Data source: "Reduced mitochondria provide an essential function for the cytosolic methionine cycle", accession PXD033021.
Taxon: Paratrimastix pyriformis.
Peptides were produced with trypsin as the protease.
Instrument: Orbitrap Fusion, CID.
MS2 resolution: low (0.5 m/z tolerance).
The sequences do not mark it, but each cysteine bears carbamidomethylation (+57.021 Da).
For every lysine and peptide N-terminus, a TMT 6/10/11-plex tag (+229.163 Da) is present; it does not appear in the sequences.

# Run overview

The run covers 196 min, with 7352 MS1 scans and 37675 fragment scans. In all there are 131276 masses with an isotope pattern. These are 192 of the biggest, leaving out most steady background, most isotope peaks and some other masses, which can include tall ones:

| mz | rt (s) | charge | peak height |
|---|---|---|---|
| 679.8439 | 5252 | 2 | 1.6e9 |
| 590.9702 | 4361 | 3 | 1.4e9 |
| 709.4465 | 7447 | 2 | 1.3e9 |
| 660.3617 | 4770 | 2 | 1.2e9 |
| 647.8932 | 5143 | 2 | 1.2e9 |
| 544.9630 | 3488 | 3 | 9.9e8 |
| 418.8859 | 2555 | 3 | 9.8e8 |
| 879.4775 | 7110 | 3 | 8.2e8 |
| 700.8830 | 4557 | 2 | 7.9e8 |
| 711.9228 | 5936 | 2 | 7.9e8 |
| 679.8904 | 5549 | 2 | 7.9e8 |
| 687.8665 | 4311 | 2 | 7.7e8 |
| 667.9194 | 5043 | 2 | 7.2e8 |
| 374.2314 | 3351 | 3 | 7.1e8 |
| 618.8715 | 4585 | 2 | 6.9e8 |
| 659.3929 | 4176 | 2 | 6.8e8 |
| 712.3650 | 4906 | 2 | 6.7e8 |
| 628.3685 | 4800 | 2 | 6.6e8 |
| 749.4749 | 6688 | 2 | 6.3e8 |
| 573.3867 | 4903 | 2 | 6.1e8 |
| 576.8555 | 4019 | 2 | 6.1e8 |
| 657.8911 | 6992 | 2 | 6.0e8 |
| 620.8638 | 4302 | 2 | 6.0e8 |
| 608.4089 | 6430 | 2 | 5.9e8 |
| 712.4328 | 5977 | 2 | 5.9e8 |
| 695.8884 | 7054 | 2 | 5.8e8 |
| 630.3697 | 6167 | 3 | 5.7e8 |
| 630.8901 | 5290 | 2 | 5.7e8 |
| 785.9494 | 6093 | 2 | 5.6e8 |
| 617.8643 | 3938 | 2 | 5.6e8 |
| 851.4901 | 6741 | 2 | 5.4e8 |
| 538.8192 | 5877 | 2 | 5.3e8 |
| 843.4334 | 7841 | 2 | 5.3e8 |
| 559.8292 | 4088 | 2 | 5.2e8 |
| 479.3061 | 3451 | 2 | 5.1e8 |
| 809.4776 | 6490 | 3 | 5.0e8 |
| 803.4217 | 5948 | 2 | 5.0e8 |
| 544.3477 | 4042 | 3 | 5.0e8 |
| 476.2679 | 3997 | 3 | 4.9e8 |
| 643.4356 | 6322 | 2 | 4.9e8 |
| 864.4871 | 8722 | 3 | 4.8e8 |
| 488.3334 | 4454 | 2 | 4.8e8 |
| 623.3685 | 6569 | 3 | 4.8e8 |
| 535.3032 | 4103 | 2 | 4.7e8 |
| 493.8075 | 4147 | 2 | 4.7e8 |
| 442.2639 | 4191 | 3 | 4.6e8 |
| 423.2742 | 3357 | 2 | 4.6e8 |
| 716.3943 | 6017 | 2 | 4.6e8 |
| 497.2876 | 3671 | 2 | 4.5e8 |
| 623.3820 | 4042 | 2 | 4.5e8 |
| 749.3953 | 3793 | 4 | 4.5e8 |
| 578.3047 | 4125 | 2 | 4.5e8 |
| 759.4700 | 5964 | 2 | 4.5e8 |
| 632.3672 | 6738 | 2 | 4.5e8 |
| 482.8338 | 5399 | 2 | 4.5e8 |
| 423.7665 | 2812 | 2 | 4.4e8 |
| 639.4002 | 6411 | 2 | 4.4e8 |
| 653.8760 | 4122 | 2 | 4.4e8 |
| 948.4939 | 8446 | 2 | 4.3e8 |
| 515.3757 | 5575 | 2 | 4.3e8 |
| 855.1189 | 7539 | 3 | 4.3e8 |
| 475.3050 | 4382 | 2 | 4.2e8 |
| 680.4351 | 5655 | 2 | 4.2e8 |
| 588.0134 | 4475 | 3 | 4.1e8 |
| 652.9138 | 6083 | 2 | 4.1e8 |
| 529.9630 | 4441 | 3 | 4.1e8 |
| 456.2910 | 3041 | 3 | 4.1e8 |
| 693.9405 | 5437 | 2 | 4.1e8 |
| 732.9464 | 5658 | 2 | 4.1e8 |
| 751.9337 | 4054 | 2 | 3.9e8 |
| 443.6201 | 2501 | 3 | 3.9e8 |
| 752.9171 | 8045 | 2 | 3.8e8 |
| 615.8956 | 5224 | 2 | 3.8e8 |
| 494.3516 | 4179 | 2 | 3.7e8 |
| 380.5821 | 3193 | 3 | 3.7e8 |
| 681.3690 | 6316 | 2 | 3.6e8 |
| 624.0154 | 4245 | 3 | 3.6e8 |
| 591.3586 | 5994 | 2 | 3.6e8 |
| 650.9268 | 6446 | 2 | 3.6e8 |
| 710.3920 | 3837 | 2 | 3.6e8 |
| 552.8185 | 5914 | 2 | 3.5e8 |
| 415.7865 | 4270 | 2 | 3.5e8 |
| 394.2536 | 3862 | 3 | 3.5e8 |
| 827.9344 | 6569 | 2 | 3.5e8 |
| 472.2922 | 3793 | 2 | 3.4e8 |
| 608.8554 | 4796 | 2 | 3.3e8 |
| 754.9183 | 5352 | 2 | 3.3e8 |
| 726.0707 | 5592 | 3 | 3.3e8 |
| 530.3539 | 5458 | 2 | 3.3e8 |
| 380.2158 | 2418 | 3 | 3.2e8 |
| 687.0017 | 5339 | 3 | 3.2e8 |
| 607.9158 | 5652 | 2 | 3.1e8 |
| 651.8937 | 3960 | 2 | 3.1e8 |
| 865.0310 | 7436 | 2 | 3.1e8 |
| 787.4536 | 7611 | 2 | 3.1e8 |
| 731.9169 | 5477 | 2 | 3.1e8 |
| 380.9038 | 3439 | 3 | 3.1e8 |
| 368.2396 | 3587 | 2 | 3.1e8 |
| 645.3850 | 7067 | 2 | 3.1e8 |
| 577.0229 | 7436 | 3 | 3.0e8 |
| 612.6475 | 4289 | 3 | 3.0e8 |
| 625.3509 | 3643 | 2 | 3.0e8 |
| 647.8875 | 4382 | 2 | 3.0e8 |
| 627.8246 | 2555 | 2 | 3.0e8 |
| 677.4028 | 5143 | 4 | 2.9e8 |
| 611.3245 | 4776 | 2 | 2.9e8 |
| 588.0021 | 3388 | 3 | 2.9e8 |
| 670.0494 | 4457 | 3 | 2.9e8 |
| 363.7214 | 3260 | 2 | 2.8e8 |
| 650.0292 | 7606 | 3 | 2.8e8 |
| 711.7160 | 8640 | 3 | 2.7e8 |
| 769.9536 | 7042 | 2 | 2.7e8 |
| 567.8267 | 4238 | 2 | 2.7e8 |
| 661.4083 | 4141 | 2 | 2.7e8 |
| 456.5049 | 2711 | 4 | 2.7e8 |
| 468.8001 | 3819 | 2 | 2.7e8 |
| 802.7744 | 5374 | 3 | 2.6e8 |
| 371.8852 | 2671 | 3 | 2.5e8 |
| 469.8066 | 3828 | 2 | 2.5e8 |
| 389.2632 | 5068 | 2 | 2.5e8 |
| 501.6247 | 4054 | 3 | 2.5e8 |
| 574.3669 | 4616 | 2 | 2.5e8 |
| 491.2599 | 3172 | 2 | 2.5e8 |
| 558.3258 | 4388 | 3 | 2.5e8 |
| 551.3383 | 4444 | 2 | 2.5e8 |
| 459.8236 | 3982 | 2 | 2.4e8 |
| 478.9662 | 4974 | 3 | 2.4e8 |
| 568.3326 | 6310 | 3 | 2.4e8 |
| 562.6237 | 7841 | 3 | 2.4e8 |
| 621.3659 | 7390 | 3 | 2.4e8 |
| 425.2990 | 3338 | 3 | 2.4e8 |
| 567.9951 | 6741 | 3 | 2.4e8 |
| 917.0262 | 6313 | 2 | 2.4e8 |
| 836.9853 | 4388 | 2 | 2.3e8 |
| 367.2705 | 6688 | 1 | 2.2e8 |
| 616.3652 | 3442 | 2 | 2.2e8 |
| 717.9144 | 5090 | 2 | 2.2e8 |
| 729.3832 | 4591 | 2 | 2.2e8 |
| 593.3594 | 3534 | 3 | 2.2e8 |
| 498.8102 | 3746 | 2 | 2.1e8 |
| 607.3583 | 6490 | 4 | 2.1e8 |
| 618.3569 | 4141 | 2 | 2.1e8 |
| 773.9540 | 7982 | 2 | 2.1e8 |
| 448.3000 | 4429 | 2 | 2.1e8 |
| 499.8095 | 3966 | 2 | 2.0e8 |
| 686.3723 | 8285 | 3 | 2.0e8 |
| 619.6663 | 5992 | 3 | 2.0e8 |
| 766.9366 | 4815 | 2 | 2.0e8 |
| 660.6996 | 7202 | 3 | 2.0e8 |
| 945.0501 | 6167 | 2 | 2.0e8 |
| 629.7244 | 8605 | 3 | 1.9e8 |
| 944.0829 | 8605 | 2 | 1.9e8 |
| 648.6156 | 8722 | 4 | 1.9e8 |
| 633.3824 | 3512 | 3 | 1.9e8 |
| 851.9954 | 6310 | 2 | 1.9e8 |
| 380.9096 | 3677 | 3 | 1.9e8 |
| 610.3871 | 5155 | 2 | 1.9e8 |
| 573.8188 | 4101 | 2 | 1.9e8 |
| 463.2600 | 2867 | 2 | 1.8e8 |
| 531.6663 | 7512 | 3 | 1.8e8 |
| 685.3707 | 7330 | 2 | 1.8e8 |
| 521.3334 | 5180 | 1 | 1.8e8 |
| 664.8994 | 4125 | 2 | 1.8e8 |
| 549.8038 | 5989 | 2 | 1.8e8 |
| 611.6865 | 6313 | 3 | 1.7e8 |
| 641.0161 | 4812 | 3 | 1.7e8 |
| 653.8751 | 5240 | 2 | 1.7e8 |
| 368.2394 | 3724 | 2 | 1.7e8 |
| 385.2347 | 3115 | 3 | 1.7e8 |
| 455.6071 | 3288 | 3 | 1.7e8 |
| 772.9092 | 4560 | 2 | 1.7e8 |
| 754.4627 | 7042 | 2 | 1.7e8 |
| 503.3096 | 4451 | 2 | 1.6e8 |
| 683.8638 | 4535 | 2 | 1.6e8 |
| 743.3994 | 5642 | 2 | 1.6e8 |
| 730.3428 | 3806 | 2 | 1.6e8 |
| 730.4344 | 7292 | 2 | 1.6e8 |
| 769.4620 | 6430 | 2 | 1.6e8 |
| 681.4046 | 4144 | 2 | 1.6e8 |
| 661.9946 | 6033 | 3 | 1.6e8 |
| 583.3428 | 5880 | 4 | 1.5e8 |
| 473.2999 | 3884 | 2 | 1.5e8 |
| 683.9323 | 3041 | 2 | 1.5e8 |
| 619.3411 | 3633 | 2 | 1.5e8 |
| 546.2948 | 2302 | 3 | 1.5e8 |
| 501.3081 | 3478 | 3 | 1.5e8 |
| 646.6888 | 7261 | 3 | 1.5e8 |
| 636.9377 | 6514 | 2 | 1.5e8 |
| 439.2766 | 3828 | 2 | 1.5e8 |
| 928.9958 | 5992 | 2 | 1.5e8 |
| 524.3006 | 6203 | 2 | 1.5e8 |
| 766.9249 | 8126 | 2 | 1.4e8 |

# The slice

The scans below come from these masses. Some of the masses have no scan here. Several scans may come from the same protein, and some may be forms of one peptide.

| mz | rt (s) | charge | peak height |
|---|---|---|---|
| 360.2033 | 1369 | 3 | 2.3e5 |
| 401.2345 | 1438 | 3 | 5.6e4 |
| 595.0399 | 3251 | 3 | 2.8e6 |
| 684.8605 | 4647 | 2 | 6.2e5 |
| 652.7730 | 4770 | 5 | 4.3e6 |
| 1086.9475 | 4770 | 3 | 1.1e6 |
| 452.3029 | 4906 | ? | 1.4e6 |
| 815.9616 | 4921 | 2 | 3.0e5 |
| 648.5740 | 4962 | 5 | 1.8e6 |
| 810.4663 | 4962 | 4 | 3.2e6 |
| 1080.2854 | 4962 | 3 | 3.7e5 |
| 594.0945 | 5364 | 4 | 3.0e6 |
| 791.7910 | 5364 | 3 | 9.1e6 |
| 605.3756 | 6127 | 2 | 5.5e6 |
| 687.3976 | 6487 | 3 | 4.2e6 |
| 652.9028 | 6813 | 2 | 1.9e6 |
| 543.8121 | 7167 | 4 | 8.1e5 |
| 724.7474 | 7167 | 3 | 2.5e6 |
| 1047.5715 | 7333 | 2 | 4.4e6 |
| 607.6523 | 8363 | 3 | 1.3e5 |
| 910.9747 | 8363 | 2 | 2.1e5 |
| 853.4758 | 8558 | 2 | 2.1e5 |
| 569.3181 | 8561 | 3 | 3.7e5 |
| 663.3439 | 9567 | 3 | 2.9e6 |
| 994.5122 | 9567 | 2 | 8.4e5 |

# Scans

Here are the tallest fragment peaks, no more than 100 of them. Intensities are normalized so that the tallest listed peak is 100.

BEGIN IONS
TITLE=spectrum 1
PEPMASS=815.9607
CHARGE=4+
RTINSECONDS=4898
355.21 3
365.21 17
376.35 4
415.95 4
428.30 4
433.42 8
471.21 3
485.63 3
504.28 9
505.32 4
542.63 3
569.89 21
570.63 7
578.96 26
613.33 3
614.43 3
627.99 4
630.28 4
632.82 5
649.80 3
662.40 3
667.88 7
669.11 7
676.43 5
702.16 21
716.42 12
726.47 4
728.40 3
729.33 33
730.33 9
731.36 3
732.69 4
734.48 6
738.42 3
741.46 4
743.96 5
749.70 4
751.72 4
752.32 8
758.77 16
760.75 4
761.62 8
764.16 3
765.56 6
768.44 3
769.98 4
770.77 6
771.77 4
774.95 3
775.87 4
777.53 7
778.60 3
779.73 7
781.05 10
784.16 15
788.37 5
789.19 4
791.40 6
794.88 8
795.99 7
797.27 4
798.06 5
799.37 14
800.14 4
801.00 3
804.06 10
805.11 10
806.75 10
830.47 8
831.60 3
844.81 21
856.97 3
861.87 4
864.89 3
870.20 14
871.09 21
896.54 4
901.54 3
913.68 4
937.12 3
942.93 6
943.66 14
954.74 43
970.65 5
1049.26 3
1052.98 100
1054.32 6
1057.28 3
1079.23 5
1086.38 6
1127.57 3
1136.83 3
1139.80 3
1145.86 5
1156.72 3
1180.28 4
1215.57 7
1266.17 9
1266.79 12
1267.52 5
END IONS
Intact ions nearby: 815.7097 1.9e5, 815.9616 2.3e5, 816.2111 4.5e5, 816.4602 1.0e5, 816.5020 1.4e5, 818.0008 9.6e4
Explained peaks: 376.35 = y1 | 504.28 = y3 | 729.33 = y5 | 365.21 = y5²⁺ | 830.47 = y6 | 901.54 = y7 | 1156.72 = y10 | 578.96 = y10²⁺ | 428.30 = b2 | 870.20 = b13²⁺ | 954.74 = b15²⁺ | 1052.98 = b17²⁺ | 1266.17 = b22²⁺ | 505.32 = y3+i | 730.33 = y5+i | 831.60 = y6+i
Candidates:
1) TPKPTTPAAEQ[+0.9840]SAPAPVPASATPQAGK via the M+1 peak (90%)

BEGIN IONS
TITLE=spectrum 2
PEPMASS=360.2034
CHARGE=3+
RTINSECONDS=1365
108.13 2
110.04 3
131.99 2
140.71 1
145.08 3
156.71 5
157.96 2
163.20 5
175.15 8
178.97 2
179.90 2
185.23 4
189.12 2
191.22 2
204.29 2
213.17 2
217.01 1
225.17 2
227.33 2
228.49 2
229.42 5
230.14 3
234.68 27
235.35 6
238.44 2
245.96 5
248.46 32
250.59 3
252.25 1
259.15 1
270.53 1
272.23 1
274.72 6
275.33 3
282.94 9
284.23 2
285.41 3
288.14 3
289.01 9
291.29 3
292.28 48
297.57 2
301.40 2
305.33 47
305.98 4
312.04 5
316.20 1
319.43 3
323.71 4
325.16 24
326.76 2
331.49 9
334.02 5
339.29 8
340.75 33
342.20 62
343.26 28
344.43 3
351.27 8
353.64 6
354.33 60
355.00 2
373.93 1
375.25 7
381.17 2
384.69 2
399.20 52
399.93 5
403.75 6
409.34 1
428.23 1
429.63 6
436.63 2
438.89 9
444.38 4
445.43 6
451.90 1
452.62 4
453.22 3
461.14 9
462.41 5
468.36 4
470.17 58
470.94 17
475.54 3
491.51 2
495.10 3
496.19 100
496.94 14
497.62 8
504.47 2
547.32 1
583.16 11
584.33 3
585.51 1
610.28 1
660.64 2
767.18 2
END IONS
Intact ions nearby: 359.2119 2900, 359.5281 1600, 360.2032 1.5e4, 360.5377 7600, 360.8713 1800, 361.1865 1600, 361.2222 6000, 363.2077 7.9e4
Explained peaks: 175.15 = y1 | 312.04 = y2 | 399.20 = y3 | 470.17 = y4 | 583.16 = y5 | 292.28 = y5²⁺ | 496.19 = b2 | 248.46 = b2²⁺ | 305.33 = b3²⁺ | 340.75 = b4²⁺ | 354.33 = prec-H2O³⁺ | 110.04 = Imm-H | 584.33 = y5+i
Candidates:
1) EHLASHR (55%)

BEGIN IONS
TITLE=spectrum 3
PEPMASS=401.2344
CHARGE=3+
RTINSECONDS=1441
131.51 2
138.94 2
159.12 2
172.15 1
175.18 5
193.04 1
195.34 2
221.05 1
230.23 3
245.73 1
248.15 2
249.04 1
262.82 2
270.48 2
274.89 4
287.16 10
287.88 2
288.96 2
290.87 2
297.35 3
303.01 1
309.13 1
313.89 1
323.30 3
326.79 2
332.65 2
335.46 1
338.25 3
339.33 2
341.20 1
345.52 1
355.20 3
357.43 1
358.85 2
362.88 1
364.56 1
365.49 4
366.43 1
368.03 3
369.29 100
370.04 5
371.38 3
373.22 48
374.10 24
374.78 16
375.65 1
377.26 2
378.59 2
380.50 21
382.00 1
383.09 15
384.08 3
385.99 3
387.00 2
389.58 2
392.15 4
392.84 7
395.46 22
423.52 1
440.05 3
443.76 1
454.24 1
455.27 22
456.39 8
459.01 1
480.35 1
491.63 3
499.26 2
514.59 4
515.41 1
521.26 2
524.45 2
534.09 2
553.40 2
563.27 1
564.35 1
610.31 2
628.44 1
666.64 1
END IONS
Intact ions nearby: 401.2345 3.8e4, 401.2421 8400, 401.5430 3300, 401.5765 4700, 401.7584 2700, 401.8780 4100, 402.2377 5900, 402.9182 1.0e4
Explained peaks: none made
Candidates: unassigned

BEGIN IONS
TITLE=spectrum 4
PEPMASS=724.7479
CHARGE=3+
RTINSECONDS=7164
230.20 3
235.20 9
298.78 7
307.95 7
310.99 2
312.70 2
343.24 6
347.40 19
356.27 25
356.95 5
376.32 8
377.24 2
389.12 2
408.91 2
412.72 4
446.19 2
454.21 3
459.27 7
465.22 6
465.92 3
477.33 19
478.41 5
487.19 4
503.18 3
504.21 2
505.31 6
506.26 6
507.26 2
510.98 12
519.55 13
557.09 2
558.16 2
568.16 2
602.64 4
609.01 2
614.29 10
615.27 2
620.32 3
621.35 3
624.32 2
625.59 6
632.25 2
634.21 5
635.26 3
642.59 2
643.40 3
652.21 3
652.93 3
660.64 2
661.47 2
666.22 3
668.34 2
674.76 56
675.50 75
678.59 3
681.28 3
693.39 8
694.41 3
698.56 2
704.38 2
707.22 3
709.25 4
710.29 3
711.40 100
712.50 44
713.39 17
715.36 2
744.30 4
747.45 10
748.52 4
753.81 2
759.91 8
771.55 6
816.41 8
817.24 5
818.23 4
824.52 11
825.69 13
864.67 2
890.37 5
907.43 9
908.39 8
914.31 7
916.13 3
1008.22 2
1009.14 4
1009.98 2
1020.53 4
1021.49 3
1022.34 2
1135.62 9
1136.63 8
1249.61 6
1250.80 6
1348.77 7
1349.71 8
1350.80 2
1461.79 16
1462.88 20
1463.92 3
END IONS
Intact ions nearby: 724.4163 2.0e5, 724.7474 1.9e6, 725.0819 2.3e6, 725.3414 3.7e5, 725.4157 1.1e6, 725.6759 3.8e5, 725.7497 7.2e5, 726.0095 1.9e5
Explained peaks: 376.32 = y1 | 477.33 = y2 | 614.29 = y3 | 711.40 = y4 | 356.27 = y4²⁺ | 824.52 = y5 | 412.72 = y5²⁺ | 519.55 = y7²⁺ | 343.24 = b1 | 506.26 = b2 | 747.45 = b4 | 907.43 = b5 | 1020.53 = b6 | 1135.62 = b7 | 1249.61 = b8 | 1348.77 = b9 | 674.76 = b9²⁺ | 1461.79 = b10 | 459.27 = y2-H2O | 693.39 = y4-H2O | 510.98 = b6²⁺ or y7-NH3²⁺ | 377.24 = y1+i | 507.26 = b2+i | 615.27 = y3+i | 712.50 = y4+i | 748.52 = b4+i | 1021.49 = b6+i
Candidates:
1) IYQLCIDNVIPHTK (99%)

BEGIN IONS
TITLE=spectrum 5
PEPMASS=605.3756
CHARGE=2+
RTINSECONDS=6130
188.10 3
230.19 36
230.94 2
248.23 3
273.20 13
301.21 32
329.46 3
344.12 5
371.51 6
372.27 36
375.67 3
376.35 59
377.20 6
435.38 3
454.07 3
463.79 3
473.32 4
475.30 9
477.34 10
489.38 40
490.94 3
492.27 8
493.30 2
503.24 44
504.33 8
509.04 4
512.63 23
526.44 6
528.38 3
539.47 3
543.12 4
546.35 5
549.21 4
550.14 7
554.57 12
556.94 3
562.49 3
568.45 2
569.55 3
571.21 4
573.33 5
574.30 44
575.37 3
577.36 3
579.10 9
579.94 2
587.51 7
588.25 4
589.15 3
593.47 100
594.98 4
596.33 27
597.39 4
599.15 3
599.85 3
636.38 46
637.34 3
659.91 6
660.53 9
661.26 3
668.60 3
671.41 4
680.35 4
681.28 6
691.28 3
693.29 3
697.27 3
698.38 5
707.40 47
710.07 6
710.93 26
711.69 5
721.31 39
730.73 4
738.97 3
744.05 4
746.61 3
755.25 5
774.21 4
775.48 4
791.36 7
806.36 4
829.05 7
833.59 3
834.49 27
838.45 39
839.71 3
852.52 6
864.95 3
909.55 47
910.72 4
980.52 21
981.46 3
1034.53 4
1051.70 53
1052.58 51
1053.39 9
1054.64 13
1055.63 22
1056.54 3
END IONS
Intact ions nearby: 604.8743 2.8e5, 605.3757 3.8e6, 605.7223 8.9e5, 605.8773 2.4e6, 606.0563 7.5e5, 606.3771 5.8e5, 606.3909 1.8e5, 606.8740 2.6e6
Explained peaks: 376.35 = y1 | 489.38 = y2 | 636.38 = y3 | 707.40 = y4 | 838.45 = y5 | 909.55 = y6 | 301.21 = b1 | 372.27 = b2 | 503.24 = b3 | 574.30 = b4 | 721.31 = b5 | 834.49 = b6 | 273.20 = a1 | 475.30 = a3 | 546.35 = a4 | 596.33 = prec-H2O²⁺ | 377.20 = y1+i | 504.33 = b3+i | 575.37 = b4+i | 637.34 = y3+i | 910.72 = y6+i
Candidates:
1) AAMAFLK (99%)

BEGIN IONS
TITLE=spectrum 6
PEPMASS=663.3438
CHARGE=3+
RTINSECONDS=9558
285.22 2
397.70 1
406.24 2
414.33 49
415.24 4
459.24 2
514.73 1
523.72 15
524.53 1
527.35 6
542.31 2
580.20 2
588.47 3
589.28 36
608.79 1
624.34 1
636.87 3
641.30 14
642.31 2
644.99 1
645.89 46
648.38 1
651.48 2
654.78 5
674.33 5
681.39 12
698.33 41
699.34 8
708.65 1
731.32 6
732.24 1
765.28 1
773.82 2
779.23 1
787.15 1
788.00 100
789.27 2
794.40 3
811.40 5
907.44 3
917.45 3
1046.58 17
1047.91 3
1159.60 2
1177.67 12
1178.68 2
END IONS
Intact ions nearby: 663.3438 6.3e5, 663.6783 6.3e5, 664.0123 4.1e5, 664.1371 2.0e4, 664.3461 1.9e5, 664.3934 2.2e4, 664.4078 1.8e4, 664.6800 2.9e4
Explained peaks: 414.33 = y4 | 527.35 = y5 | 698.33 = y7 | 811.40 = y8 | 917.45 = b5 | 459.24 = b5²⁺ | 1046.58 = b6 | 523.72 = b6²⁺ | 1177.67 = b7 | 589.28 = b7²⁺ | 645.89 = b8²⁺ | 731.32 = b10²⁺ | 788.00 = b11²⁺ | 907.44 = b14²⁺ | 681.39 = y7-NH3 | 794.40 = y8-NH3 | 789.27 = y14-H2O²⁺ | 636.87 = b8-H2O²⁺ | 641.30 = y6 or b3 | 415.24 = y4+i | 699.34 = y7+i | 1178.68 = b7+i
Candidates:
1) YTFFEEMLGNIPAAR (99%)

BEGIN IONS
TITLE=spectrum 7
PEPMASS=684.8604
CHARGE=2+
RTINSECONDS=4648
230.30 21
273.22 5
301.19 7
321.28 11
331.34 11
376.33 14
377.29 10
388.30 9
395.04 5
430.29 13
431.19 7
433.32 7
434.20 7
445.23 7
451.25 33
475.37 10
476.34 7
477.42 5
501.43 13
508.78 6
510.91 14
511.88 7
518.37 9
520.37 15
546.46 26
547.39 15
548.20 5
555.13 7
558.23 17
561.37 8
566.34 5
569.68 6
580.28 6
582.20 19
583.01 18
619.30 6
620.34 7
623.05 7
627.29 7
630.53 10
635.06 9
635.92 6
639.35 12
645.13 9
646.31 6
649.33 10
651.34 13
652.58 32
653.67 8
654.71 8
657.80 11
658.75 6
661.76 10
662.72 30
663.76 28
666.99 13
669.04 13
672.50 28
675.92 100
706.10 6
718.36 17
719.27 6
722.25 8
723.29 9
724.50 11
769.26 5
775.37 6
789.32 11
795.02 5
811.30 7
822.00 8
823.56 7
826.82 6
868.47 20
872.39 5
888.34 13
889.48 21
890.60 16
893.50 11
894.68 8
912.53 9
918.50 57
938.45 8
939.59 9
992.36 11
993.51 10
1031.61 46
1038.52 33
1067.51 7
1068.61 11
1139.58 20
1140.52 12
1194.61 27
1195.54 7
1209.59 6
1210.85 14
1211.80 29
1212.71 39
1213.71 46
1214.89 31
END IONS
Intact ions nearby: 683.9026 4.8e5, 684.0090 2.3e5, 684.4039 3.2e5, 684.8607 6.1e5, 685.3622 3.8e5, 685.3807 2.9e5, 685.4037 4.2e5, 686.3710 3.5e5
Explained peaks: 451.25 = y3 | 580.28 = y4 | 651.34 = y5 | 811.30 = y6 | 868.47 = y7 | 1038.52 = y9 | 331.34 = b1 | 388.30 = b2 | 501.43 = b3 | 558.23 = b4 | 718.36 = b5 | 789.32 = b6 | 918.50 = b7 | 1031.61 = b8 | 1194.61 = b9 | 433.32 = y3-H2O | 434.20 = y3-NH3 | 675.92 = prec-H2O²⁺ | 719.27 = b5+i | 1195.54 = b9+i
Candidates:
1) TGLGCAELYR (99%)

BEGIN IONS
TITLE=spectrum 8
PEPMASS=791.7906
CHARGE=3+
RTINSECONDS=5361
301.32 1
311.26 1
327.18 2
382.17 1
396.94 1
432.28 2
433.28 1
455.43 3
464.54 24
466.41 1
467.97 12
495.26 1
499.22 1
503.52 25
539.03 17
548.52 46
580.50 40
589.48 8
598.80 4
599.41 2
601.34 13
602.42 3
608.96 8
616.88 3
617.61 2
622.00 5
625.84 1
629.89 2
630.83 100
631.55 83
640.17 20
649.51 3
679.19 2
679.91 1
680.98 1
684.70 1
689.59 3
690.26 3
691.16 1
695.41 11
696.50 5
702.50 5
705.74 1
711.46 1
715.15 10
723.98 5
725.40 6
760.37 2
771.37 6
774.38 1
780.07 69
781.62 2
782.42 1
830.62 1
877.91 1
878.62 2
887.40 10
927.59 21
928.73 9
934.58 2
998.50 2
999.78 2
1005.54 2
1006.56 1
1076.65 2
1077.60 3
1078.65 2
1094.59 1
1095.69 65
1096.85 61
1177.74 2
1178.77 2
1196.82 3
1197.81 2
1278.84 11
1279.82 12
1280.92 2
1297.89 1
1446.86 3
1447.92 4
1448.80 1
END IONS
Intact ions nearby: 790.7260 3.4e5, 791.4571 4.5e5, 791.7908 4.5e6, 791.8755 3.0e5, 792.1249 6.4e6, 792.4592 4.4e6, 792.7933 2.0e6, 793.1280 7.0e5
Explained peaks: 601.34 = y4 | 702.50 = y5 | 927.59 = y7 | 464.54 = y7²⁺ | 1095.69 = y9 | 548.52 = y9²⁺ | 1196.82 = y10 | 598.80 = y10²⁺ | 649.51 = y11²⁺ | 695.41 = b5 | 467.97 = b8²⁺ | 1005.54 = b9 | 503.52 = b9²⁺ | 1076.65 = b10 | 539.03 = b10²⁺ | 589.48 = b11²⁺ | 1278.84 = b12 | 640.17 = b12²⁺ | 1446.86 = b14 | 723.98 = b14²⁺ | 887.40 = b17²⁺ | 1077.60 = y9-H2O | 1279.82 = y11-H2O | 580.50 = b11-H2O²⁺ | 630.83 = b12-H2O²⁺ | 715.15 = b14-H2O²⁺ | 602.42 = y4+i | 696.50 = b5+i | 928.73 = y7+i | 1006.56 = b9+i | 1197.81 = y10+i | 1280.92 = y11-H2O+i
Candidates:
1) APTPVPAAAATTPAPQTPAGK (99%)

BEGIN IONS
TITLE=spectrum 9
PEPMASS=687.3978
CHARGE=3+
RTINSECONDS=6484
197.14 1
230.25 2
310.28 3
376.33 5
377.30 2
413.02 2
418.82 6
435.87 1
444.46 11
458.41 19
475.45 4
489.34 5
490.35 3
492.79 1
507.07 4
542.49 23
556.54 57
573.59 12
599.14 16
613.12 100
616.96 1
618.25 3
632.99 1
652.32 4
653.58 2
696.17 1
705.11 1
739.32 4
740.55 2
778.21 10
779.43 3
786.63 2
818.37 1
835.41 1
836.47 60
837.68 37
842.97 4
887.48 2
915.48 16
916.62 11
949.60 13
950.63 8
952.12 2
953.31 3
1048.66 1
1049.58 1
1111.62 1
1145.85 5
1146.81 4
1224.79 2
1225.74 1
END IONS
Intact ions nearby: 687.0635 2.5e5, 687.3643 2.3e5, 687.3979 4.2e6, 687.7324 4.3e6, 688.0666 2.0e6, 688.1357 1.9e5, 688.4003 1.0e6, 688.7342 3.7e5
Explained peaks: 376.33 = y1 | 489.34 = y2 | 739.32 = y4 | 836.47 = y5 | 418.82 = y5²⁺ | 949.60 = y6 | 475.45 = y6²⁺ | 1048.66 = y7 | 1145.85 = y8 | 573.59 = y8²⁺ | 618.25 = b3 | 915.48 = b5 | 458.41 = b5²⁺ | 507.07 = b6²⁺ | 1111.62 = b7 | 556.54 = b7²⁺ | 613.12 = b8²⁺ | 778.21 = b4 or b11-NH3²⁺ | 916.62 = b5+i | 950.63 = y6+i | 1049.58 = y7+i | 1146.81 = y8+i
Candidates:
1) FIQCHPVLPSYLK (99%)

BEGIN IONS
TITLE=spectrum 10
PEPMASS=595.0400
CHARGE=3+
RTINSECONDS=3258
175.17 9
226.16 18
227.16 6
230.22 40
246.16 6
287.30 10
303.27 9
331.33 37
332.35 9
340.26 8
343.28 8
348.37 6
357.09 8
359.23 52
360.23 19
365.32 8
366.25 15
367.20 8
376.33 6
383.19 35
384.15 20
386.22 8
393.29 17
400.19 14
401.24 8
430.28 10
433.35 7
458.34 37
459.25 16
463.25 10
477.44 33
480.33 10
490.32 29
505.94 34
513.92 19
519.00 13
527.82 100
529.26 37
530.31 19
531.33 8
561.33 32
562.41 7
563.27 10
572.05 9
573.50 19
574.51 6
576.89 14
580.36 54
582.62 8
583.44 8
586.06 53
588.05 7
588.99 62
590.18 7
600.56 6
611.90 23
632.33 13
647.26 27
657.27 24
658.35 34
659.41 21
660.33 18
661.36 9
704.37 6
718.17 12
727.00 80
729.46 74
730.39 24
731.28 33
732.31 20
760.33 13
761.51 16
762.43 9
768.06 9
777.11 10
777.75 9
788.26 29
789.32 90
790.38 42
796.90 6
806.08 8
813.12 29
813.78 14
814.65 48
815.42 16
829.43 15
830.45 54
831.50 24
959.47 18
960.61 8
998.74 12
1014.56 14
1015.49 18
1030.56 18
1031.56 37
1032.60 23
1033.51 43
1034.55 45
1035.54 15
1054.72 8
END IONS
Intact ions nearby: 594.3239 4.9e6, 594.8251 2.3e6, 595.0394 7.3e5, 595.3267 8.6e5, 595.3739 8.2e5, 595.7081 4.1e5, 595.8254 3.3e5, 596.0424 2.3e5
Explained peaks: 376.33 = y1 | 433.35 = y2 | 490.32 = y3 | 561.33 = y4 | 632.33 = y5 | 729.46 = y6 | 365.32 = y6²⁺ | 830.45 = y7 | 998.74 = y9 | 727.00 = y11²⁺ | 331.33 = b1 | 393.29 = b3²⁺ | 477.44 = b5²⁺ | 1054.72 = b6 | 527.82 = b6²⁺ | 611.90 = b8²⁺ | 704.37 = b11²⁺ | 519.00 = b6-H2O²⁺ | 303.27 = a1 | 400.19 = a2 | 588.99 = prec-H2O³⁺ | 562.41 = y4+i | 730.39 = y6+i | 831.50 = y7+i
Candidates:
1) TPKPATPAAGGK (99%)

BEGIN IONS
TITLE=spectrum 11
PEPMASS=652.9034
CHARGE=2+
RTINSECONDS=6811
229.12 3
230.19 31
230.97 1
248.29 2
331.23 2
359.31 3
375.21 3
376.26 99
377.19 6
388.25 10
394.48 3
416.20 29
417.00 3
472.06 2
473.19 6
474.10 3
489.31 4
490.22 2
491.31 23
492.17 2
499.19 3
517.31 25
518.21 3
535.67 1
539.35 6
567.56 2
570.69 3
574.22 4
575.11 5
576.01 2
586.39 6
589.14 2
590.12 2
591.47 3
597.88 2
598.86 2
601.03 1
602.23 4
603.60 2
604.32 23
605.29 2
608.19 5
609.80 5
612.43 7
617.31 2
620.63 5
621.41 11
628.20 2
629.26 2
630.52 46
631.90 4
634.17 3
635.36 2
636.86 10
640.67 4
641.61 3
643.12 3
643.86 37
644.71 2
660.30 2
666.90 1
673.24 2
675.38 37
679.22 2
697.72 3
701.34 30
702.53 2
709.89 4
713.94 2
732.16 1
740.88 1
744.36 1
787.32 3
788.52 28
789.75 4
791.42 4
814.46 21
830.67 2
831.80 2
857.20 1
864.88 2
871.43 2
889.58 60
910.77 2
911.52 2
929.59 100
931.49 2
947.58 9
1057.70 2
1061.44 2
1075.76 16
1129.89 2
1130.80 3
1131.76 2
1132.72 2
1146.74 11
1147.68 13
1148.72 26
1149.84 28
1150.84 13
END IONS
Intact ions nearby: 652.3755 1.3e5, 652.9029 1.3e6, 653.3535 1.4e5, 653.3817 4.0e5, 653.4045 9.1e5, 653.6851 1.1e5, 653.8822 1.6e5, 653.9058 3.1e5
Explained peaks: 376.26 = y1 | 491.31 = y2 | 604.32 = y3 | 675.38 = y4 | 788.52 = y5 | 889.58 = y6 | 416.20 = b1 | 517.31 = b2 | 630.52 = b3 | 701.34 = b4 | 814.46 = b5 | 929.59 = b6 | 359.31 = y1-NH3 | 473.19 = y2-H2O | 586.39 = y3-H2O | 499.19 = b2-H2O | 612.43 = b3-H2O | 388.25 = a1 | 489.31 = a2 | 643.86 = prec-H2O²⁺ | 377.19 = y1+i | 417.00 = b1+i | 492.17 = y2+i | 518.21 = b2+i | 605.29 = y3+i | 702.53 = b4+i
Candidates:
1) WTLALDK (99%)

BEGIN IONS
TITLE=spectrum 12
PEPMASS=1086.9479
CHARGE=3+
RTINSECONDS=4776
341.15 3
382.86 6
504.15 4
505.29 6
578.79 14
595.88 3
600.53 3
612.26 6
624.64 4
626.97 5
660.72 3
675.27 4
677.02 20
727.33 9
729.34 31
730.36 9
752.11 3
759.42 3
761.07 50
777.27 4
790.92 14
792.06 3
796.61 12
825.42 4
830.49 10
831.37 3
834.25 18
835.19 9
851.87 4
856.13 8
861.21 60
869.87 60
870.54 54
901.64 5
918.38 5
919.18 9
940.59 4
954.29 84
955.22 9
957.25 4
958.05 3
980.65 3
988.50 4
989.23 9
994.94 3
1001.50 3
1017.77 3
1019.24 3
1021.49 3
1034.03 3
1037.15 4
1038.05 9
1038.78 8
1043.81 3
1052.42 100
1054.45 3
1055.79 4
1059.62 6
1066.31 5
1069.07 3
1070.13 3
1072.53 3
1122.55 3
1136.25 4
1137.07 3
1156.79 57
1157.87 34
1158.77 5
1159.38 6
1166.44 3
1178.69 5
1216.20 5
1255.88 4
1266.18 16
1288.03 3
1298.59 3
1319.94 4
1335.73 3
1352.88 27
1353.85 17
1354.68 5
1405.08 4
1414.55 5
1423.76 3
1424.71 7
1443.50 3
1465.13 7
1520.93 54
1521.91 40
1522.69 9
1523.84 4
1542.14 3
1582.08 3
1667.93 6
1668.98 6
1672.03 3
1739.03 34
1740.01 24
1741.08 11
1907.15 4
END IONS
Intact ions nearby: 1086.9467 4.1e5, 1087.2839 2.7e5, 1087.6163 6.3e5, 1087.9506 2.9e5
Explained peaks: 729.34 = y5 | 830.49 = y6 | 901.64 = y7 | 988.50 = y8 | 1059.62 = y9 | 1156.79 = y10 | 578.79 = y10²⁺ | 1255.88 = y11 | 1352.88 = y12 | 677.02 = y12²⁺ | 1423.76 = y13 | 1520.93 = y14 | 761.07 = y14²⁺ | 796.61 = y15²⁺ | 1465.13 = y26²⁺ | 626.97 = b8²⁺ | 727.33 = b10²⁺ | 790.92 = b11²⁺ | 1667.93 = b12 | 1739.03 = b13 | 869.87 = b13²⁺ | 1907.15 = b15 | 954.29 = b15²⁺ | 1052.42 = b17²⁺ | 1136.25 = b19²⁺ | 1266.18 = b22²⁺ | 861.21 = b13-H2O²⁺ | 730.36 = y5+i | 831.37 = y6+i | 1157.87 = y10+i | 1353.85 = y12+i | 1521.91 = y14+i | 1668.98 = b12+i | 1740.01 = b13+i
Candidates:
1) TPKPTTPAAEQSAPAPVPASATPQAGK (99%)

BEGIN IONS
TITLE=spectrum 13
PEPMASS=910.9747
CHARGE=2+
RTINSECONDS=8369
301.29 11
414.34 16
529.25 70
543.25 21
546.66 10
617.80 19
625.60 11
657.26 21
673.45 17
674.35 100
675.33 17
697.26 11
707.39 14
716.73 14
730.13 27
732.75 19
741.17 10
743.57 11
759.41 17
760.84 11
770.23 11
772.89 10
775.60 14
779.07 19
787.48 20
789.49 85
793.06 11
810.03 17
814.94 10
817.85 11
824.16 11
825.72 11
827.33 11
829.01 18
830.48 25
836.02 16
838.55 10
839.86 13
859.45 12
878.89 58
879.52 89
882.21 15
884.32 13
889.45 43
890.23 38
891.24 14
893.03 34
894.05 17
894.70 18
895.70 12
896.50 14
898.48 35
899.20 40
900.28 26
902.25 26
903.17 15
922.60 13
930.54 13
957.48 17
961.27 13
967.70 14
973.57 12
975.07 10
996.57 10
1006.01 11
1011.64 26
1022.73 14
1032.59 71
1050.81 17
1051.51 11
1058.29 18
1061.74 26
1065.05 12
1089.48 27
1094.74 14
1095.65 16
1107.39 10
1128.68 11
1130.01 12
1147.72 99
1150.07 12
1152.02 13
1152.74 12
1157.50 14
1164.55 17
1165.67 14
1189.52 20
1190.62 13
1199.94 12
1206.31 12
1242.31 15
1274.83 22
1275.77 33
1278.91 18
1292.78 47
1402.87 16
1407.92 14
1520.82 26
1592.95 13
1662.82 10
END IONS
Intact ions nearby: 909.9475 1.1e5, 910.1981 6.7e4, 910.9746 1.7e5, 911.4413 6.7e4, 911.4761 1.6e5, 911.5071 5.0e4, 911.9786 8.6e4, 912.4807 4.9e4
Explained peaks: 543.25 = y5 | 674.35 = y6 | 789.49 = y7 | 1051.51 = y9 | 1164.55 = y10 | 1292.78 = y11 | 1520.82 = y13 | 301.29 = b1 | 414.34 = b2 | 529.25 = b3 | 657.26 = b4 | 1032.59 = b7 | 1147.72 = b8 | 902.25 = prec-H2O²⁺ | 675.33 = y6+i | 1165.67 = y10+i
Candidates:
1) AIDQLFDDMGPTLR (99%)

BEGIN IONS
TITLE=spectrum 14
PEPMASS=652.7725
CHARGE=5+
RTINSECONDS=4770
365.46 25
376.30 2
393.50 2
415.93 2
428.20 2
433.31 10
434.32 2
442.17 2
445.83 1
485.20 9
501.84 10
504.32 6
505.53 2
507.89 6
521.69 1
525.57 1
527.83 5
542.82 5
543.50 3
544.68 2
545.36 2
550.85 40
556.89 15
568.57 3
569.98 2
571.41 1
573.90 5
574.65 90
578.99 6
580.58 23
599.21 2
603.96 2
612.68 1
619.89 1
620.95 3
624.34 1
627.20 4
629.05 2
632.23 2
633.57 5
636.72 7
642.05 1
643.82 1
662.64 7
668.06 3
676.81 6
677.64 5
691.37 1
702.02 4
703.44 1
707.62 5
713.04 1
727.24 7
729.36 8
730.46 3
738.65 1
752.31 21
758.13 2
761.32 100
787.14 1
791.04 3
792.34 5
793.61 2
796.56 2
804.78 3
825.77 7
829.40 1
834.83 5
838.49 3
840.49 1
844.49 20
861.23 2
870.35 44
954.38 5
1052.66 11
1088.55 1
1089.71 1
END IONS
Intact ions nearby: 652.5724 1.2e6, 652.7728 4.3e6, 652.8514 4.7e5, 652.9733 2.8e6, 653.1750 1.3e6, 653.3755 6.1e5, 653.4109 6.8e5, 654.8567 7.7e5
Explained peaks: 433.31 = y2 | 504.32 = y3 | 729.36 = y5 | 365.46 = y5²⁺ | 761.32 = y14²⁺ | 870.35 = b13²⁺ | 752.31 = y14-H2O²⁺ or y14-NH3²⁺ | 434.32 = y2+i | 730.46 = y5+i
Candidates:
1) TPKPTTPAAEQSAPAPVPASATPQAGK via the M+1 peak (95%)

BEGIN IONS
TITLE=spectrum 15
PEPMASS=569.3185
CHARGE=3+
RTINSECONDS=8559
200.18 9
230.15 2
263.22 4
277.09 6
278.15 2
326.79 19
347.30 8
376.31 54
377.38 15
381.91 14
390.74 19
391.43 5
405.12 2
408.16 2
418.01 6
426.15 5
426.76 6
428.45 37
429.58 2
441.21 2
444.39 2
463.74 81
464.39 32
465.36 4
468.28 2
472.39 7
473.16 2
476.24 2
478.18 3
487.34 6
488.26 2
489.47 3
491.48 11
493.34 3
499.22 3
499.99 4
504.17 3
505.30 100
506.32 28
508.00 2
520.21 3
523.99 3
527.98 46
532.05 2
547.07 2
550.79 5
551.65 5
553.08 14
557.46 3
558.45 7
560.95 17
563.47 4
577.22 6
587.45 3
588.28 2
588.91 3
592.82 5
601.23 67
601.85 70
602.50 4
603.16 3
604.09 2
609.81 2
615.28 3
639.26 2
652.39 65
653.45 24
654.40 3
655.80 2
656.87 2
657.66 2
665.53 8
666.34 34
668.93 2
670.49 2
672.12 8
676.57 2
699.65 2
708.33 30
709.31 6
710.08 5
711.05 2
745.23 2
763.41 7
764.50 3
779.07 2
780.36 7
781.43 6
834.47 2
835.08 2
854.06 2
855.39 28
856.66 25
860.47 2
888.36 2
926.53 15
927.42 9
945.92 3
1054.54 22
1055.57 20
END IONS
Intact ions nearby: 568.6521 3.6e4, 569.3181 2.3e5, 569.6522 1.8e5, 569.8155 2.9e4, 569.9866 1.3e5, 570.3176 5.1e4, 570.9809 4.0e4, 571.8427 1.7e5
Explained peaks: 376.31 = y1 | 505.30 = y2 | 652.39 = y3 | 326.79 = y3²⁺ | 780.36 = y4 | 390.74 = y4²⁺ | 708.33 = b4 | 855.39 = b5 | 428.45 = b5²⁺ | 926.53 = b6 | 463.74 = b6²⁺ | 1054.54 = b7 | 527.98 = b7²⁺ | 487.34 = y2-H2O | 763.41 = y4-NH3 | 601.23 = b8²⁺ or y8²⁺ | 377.38 = y1+i | 653.45 = y3+i | 709.31 = b4+i | 764.50 = y4-NH3+i | 927.42 = b6+i
Candidates:
1) LYAMFAQFEK (99%)

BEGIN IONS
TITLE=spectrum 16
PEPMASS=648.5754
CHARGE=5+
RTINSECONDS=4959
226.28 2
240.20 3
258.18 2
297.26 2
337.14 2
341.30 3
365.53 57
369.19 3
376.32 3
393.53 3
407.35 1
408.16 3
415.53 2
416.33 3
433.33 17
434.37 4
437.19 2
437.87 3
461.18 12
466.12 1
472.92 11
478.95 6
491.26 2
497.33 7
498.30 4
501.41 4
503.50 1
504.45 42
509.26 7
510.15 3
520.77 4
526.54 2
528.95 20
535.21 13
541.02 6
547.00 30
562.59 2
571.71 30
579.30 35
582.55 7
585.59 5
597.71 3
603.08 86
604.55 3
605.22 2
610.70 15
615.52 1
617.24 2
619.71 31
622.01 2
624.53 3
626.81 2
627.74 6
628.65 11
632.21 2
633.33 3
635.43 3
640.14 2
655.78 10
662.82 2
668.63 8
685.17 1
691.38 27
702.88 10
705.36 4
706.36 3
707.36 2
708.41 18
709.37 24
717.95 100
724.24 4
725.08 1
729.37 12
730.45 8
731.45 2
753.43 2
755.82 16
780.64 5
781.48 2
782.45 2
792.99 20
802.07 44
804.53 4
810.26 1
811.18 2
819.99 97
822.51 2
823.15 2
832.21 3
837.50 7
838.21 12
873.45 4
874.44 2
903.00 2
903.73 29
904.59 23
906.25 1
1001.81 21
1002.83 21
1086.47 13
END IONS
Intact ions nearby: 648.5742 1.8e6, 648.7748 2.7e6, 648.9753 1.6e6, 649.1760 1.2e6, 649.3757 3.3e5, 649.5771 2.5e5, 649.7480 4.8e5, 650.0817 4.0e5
Explained peaks: 376.32 = y1 | 433.33 = y2 | 504.45 = y3 | 729.37 = y5 | 365.53 = y5²⁺ | 571.71 = b7²⁺ | 655.78 = b9²⁺ | 691.38 = b10²⁺ | 755.82 = b11²⁺ | 903.73 = b14²⁺ | 1001.81 = b16²⁺ | 708.41 = y13-H2O²⁺ | 619.71 = y11²⁺ or b8²⁺ | 434.37 = y2+i
Candidates:
1) TPKPSATPAAEQPAPVPAPAATPQAGK (95%)

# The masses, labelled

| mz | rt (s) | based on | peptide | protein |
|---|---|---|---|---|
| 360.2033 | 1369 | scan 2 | EHLASHR (uncertain) | Uncharacterized protein (A0ABQ8UDI0), if the peptide is right |
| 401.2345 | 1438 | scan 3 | unknown | - |
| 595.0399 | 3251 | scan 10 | TPKPATPAAGGK | Uncharacterized protein (A0ABQ8UDI0) |
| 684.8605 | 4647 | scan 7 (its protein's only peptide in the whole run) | TGLGCAELYR | RRM domain-containing protein (A0ABQ8UUD0) (rests on one peptide) |
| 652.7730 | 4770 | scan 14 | TPKPTTPAAEQSAPAPVPASATPQAGK via the M+1 peak | Uncharacterized protein (A0ABQ8UDI0) |
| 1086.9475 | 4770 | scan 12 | TPKPTTPAAEQSAPAPVPASATPQAGK | Uncharacterized protein (A0ABQ8UDI0) |
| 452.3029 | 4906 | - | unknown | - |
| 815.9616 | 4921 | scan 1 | TPKPTTPAAEQ[+0.9840]SAPAPVPASATPQAGK via the M+1 peak | Uncharacterized protein (A0ABQ8UDI0) |
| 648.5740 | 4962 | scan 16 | TPKPSATPAAEQPAPVPAPAATPQAGK | Uncharacterized protein (A0ABQ8UDI0) |
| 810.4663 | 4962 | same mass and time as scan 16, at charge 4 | TPKPSATPAAEQPAPVPAPAATPQAGK | Uncharacterized protein (A0ABQ8UDI0) |
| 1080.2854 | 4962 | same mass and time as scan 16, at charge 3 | TPKPSATPAAEQPAPVPAPAATPQAGK | Uncharacterized protein (A0ABQ8UDI0) |
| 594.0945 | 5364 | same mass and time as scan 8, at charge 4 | APTPVPAAAATTPAPQTPAGK | Uncharacterized protein (A0ABQ8UDI0) |
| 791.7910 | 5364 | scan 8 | APTPVPAAAATTPAPQTPAGK | Uncharacterized protein (A0ABQ8UDI0) |
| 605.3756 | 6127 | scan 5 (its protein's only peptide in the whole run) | AAMAFLK | 7-dehydrocholesterol reductase (A0ABQ8UTK4) (rests on one peptide) |
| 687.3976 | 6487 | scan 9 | FIQCHPVLPSYLK | Uncharacterized protein (A0ABQ8U3E5) |
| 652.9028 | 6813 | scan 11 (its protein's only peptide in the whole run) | WTLALDK | Ubiquitin-activating enzyme E1 1 (A0ABQ8UG07) (rests on one peptide) |
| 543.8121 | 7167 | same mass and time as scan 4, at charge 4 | IYQLCIDNVIPHTK | Uncharacterized protein (A0ABQ8U3E5) |
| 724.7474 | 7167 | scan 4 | IYQLCIDNVIPHTK | Uncharacterized protein (A0ABQ8U3E5) |
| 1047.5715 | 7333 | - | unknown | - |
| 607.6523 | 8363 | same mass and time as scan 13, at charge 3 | AIDQLFDDMGPTLR | RING-type domain-containing protein (A0ABQ8U980) |
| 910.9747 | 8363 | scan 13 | AIDQLFDDMGPTLR | RING-type domain-containing protein (A0ABQ8U980) |
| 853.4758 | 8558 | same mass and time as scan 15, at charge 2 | LYAMFAQFEK | Uncharacterized protein (A0ABQ8U3E5) |
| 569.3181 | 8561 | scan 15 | LYAMFAQFEK | Uncharacterized protein (A0ABQ8U3E5) |
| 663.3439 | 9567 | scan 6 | YTFFEEMLGNIPAAR | Uncharacterized protein (A0ABQ8U3E5) |
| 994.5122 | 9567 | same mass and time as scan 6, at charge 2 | YTFFEEMLGNIPAAR | Uncharacterized protein (A0ABQ8U3E5) |

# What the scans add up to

- Scans 1, 8, 10, 12, 14 and 16: 4 peptides of Uncharacterized protein (PAPYR_10294, A0ABQ8UDI0). These scans cover residues 120-131, 136-156, 245-271 and 277-303 of its 367 residues. Scan 2 may belong here too.
- Scans 4, 6, 9 and 15: 4 peptides of Uncharacterized protein (PAPYR_11591, A0ABQ8U3E5). These scans cover residues 138-152, 191-203, 277-286 and 382-395 of its 692 residues.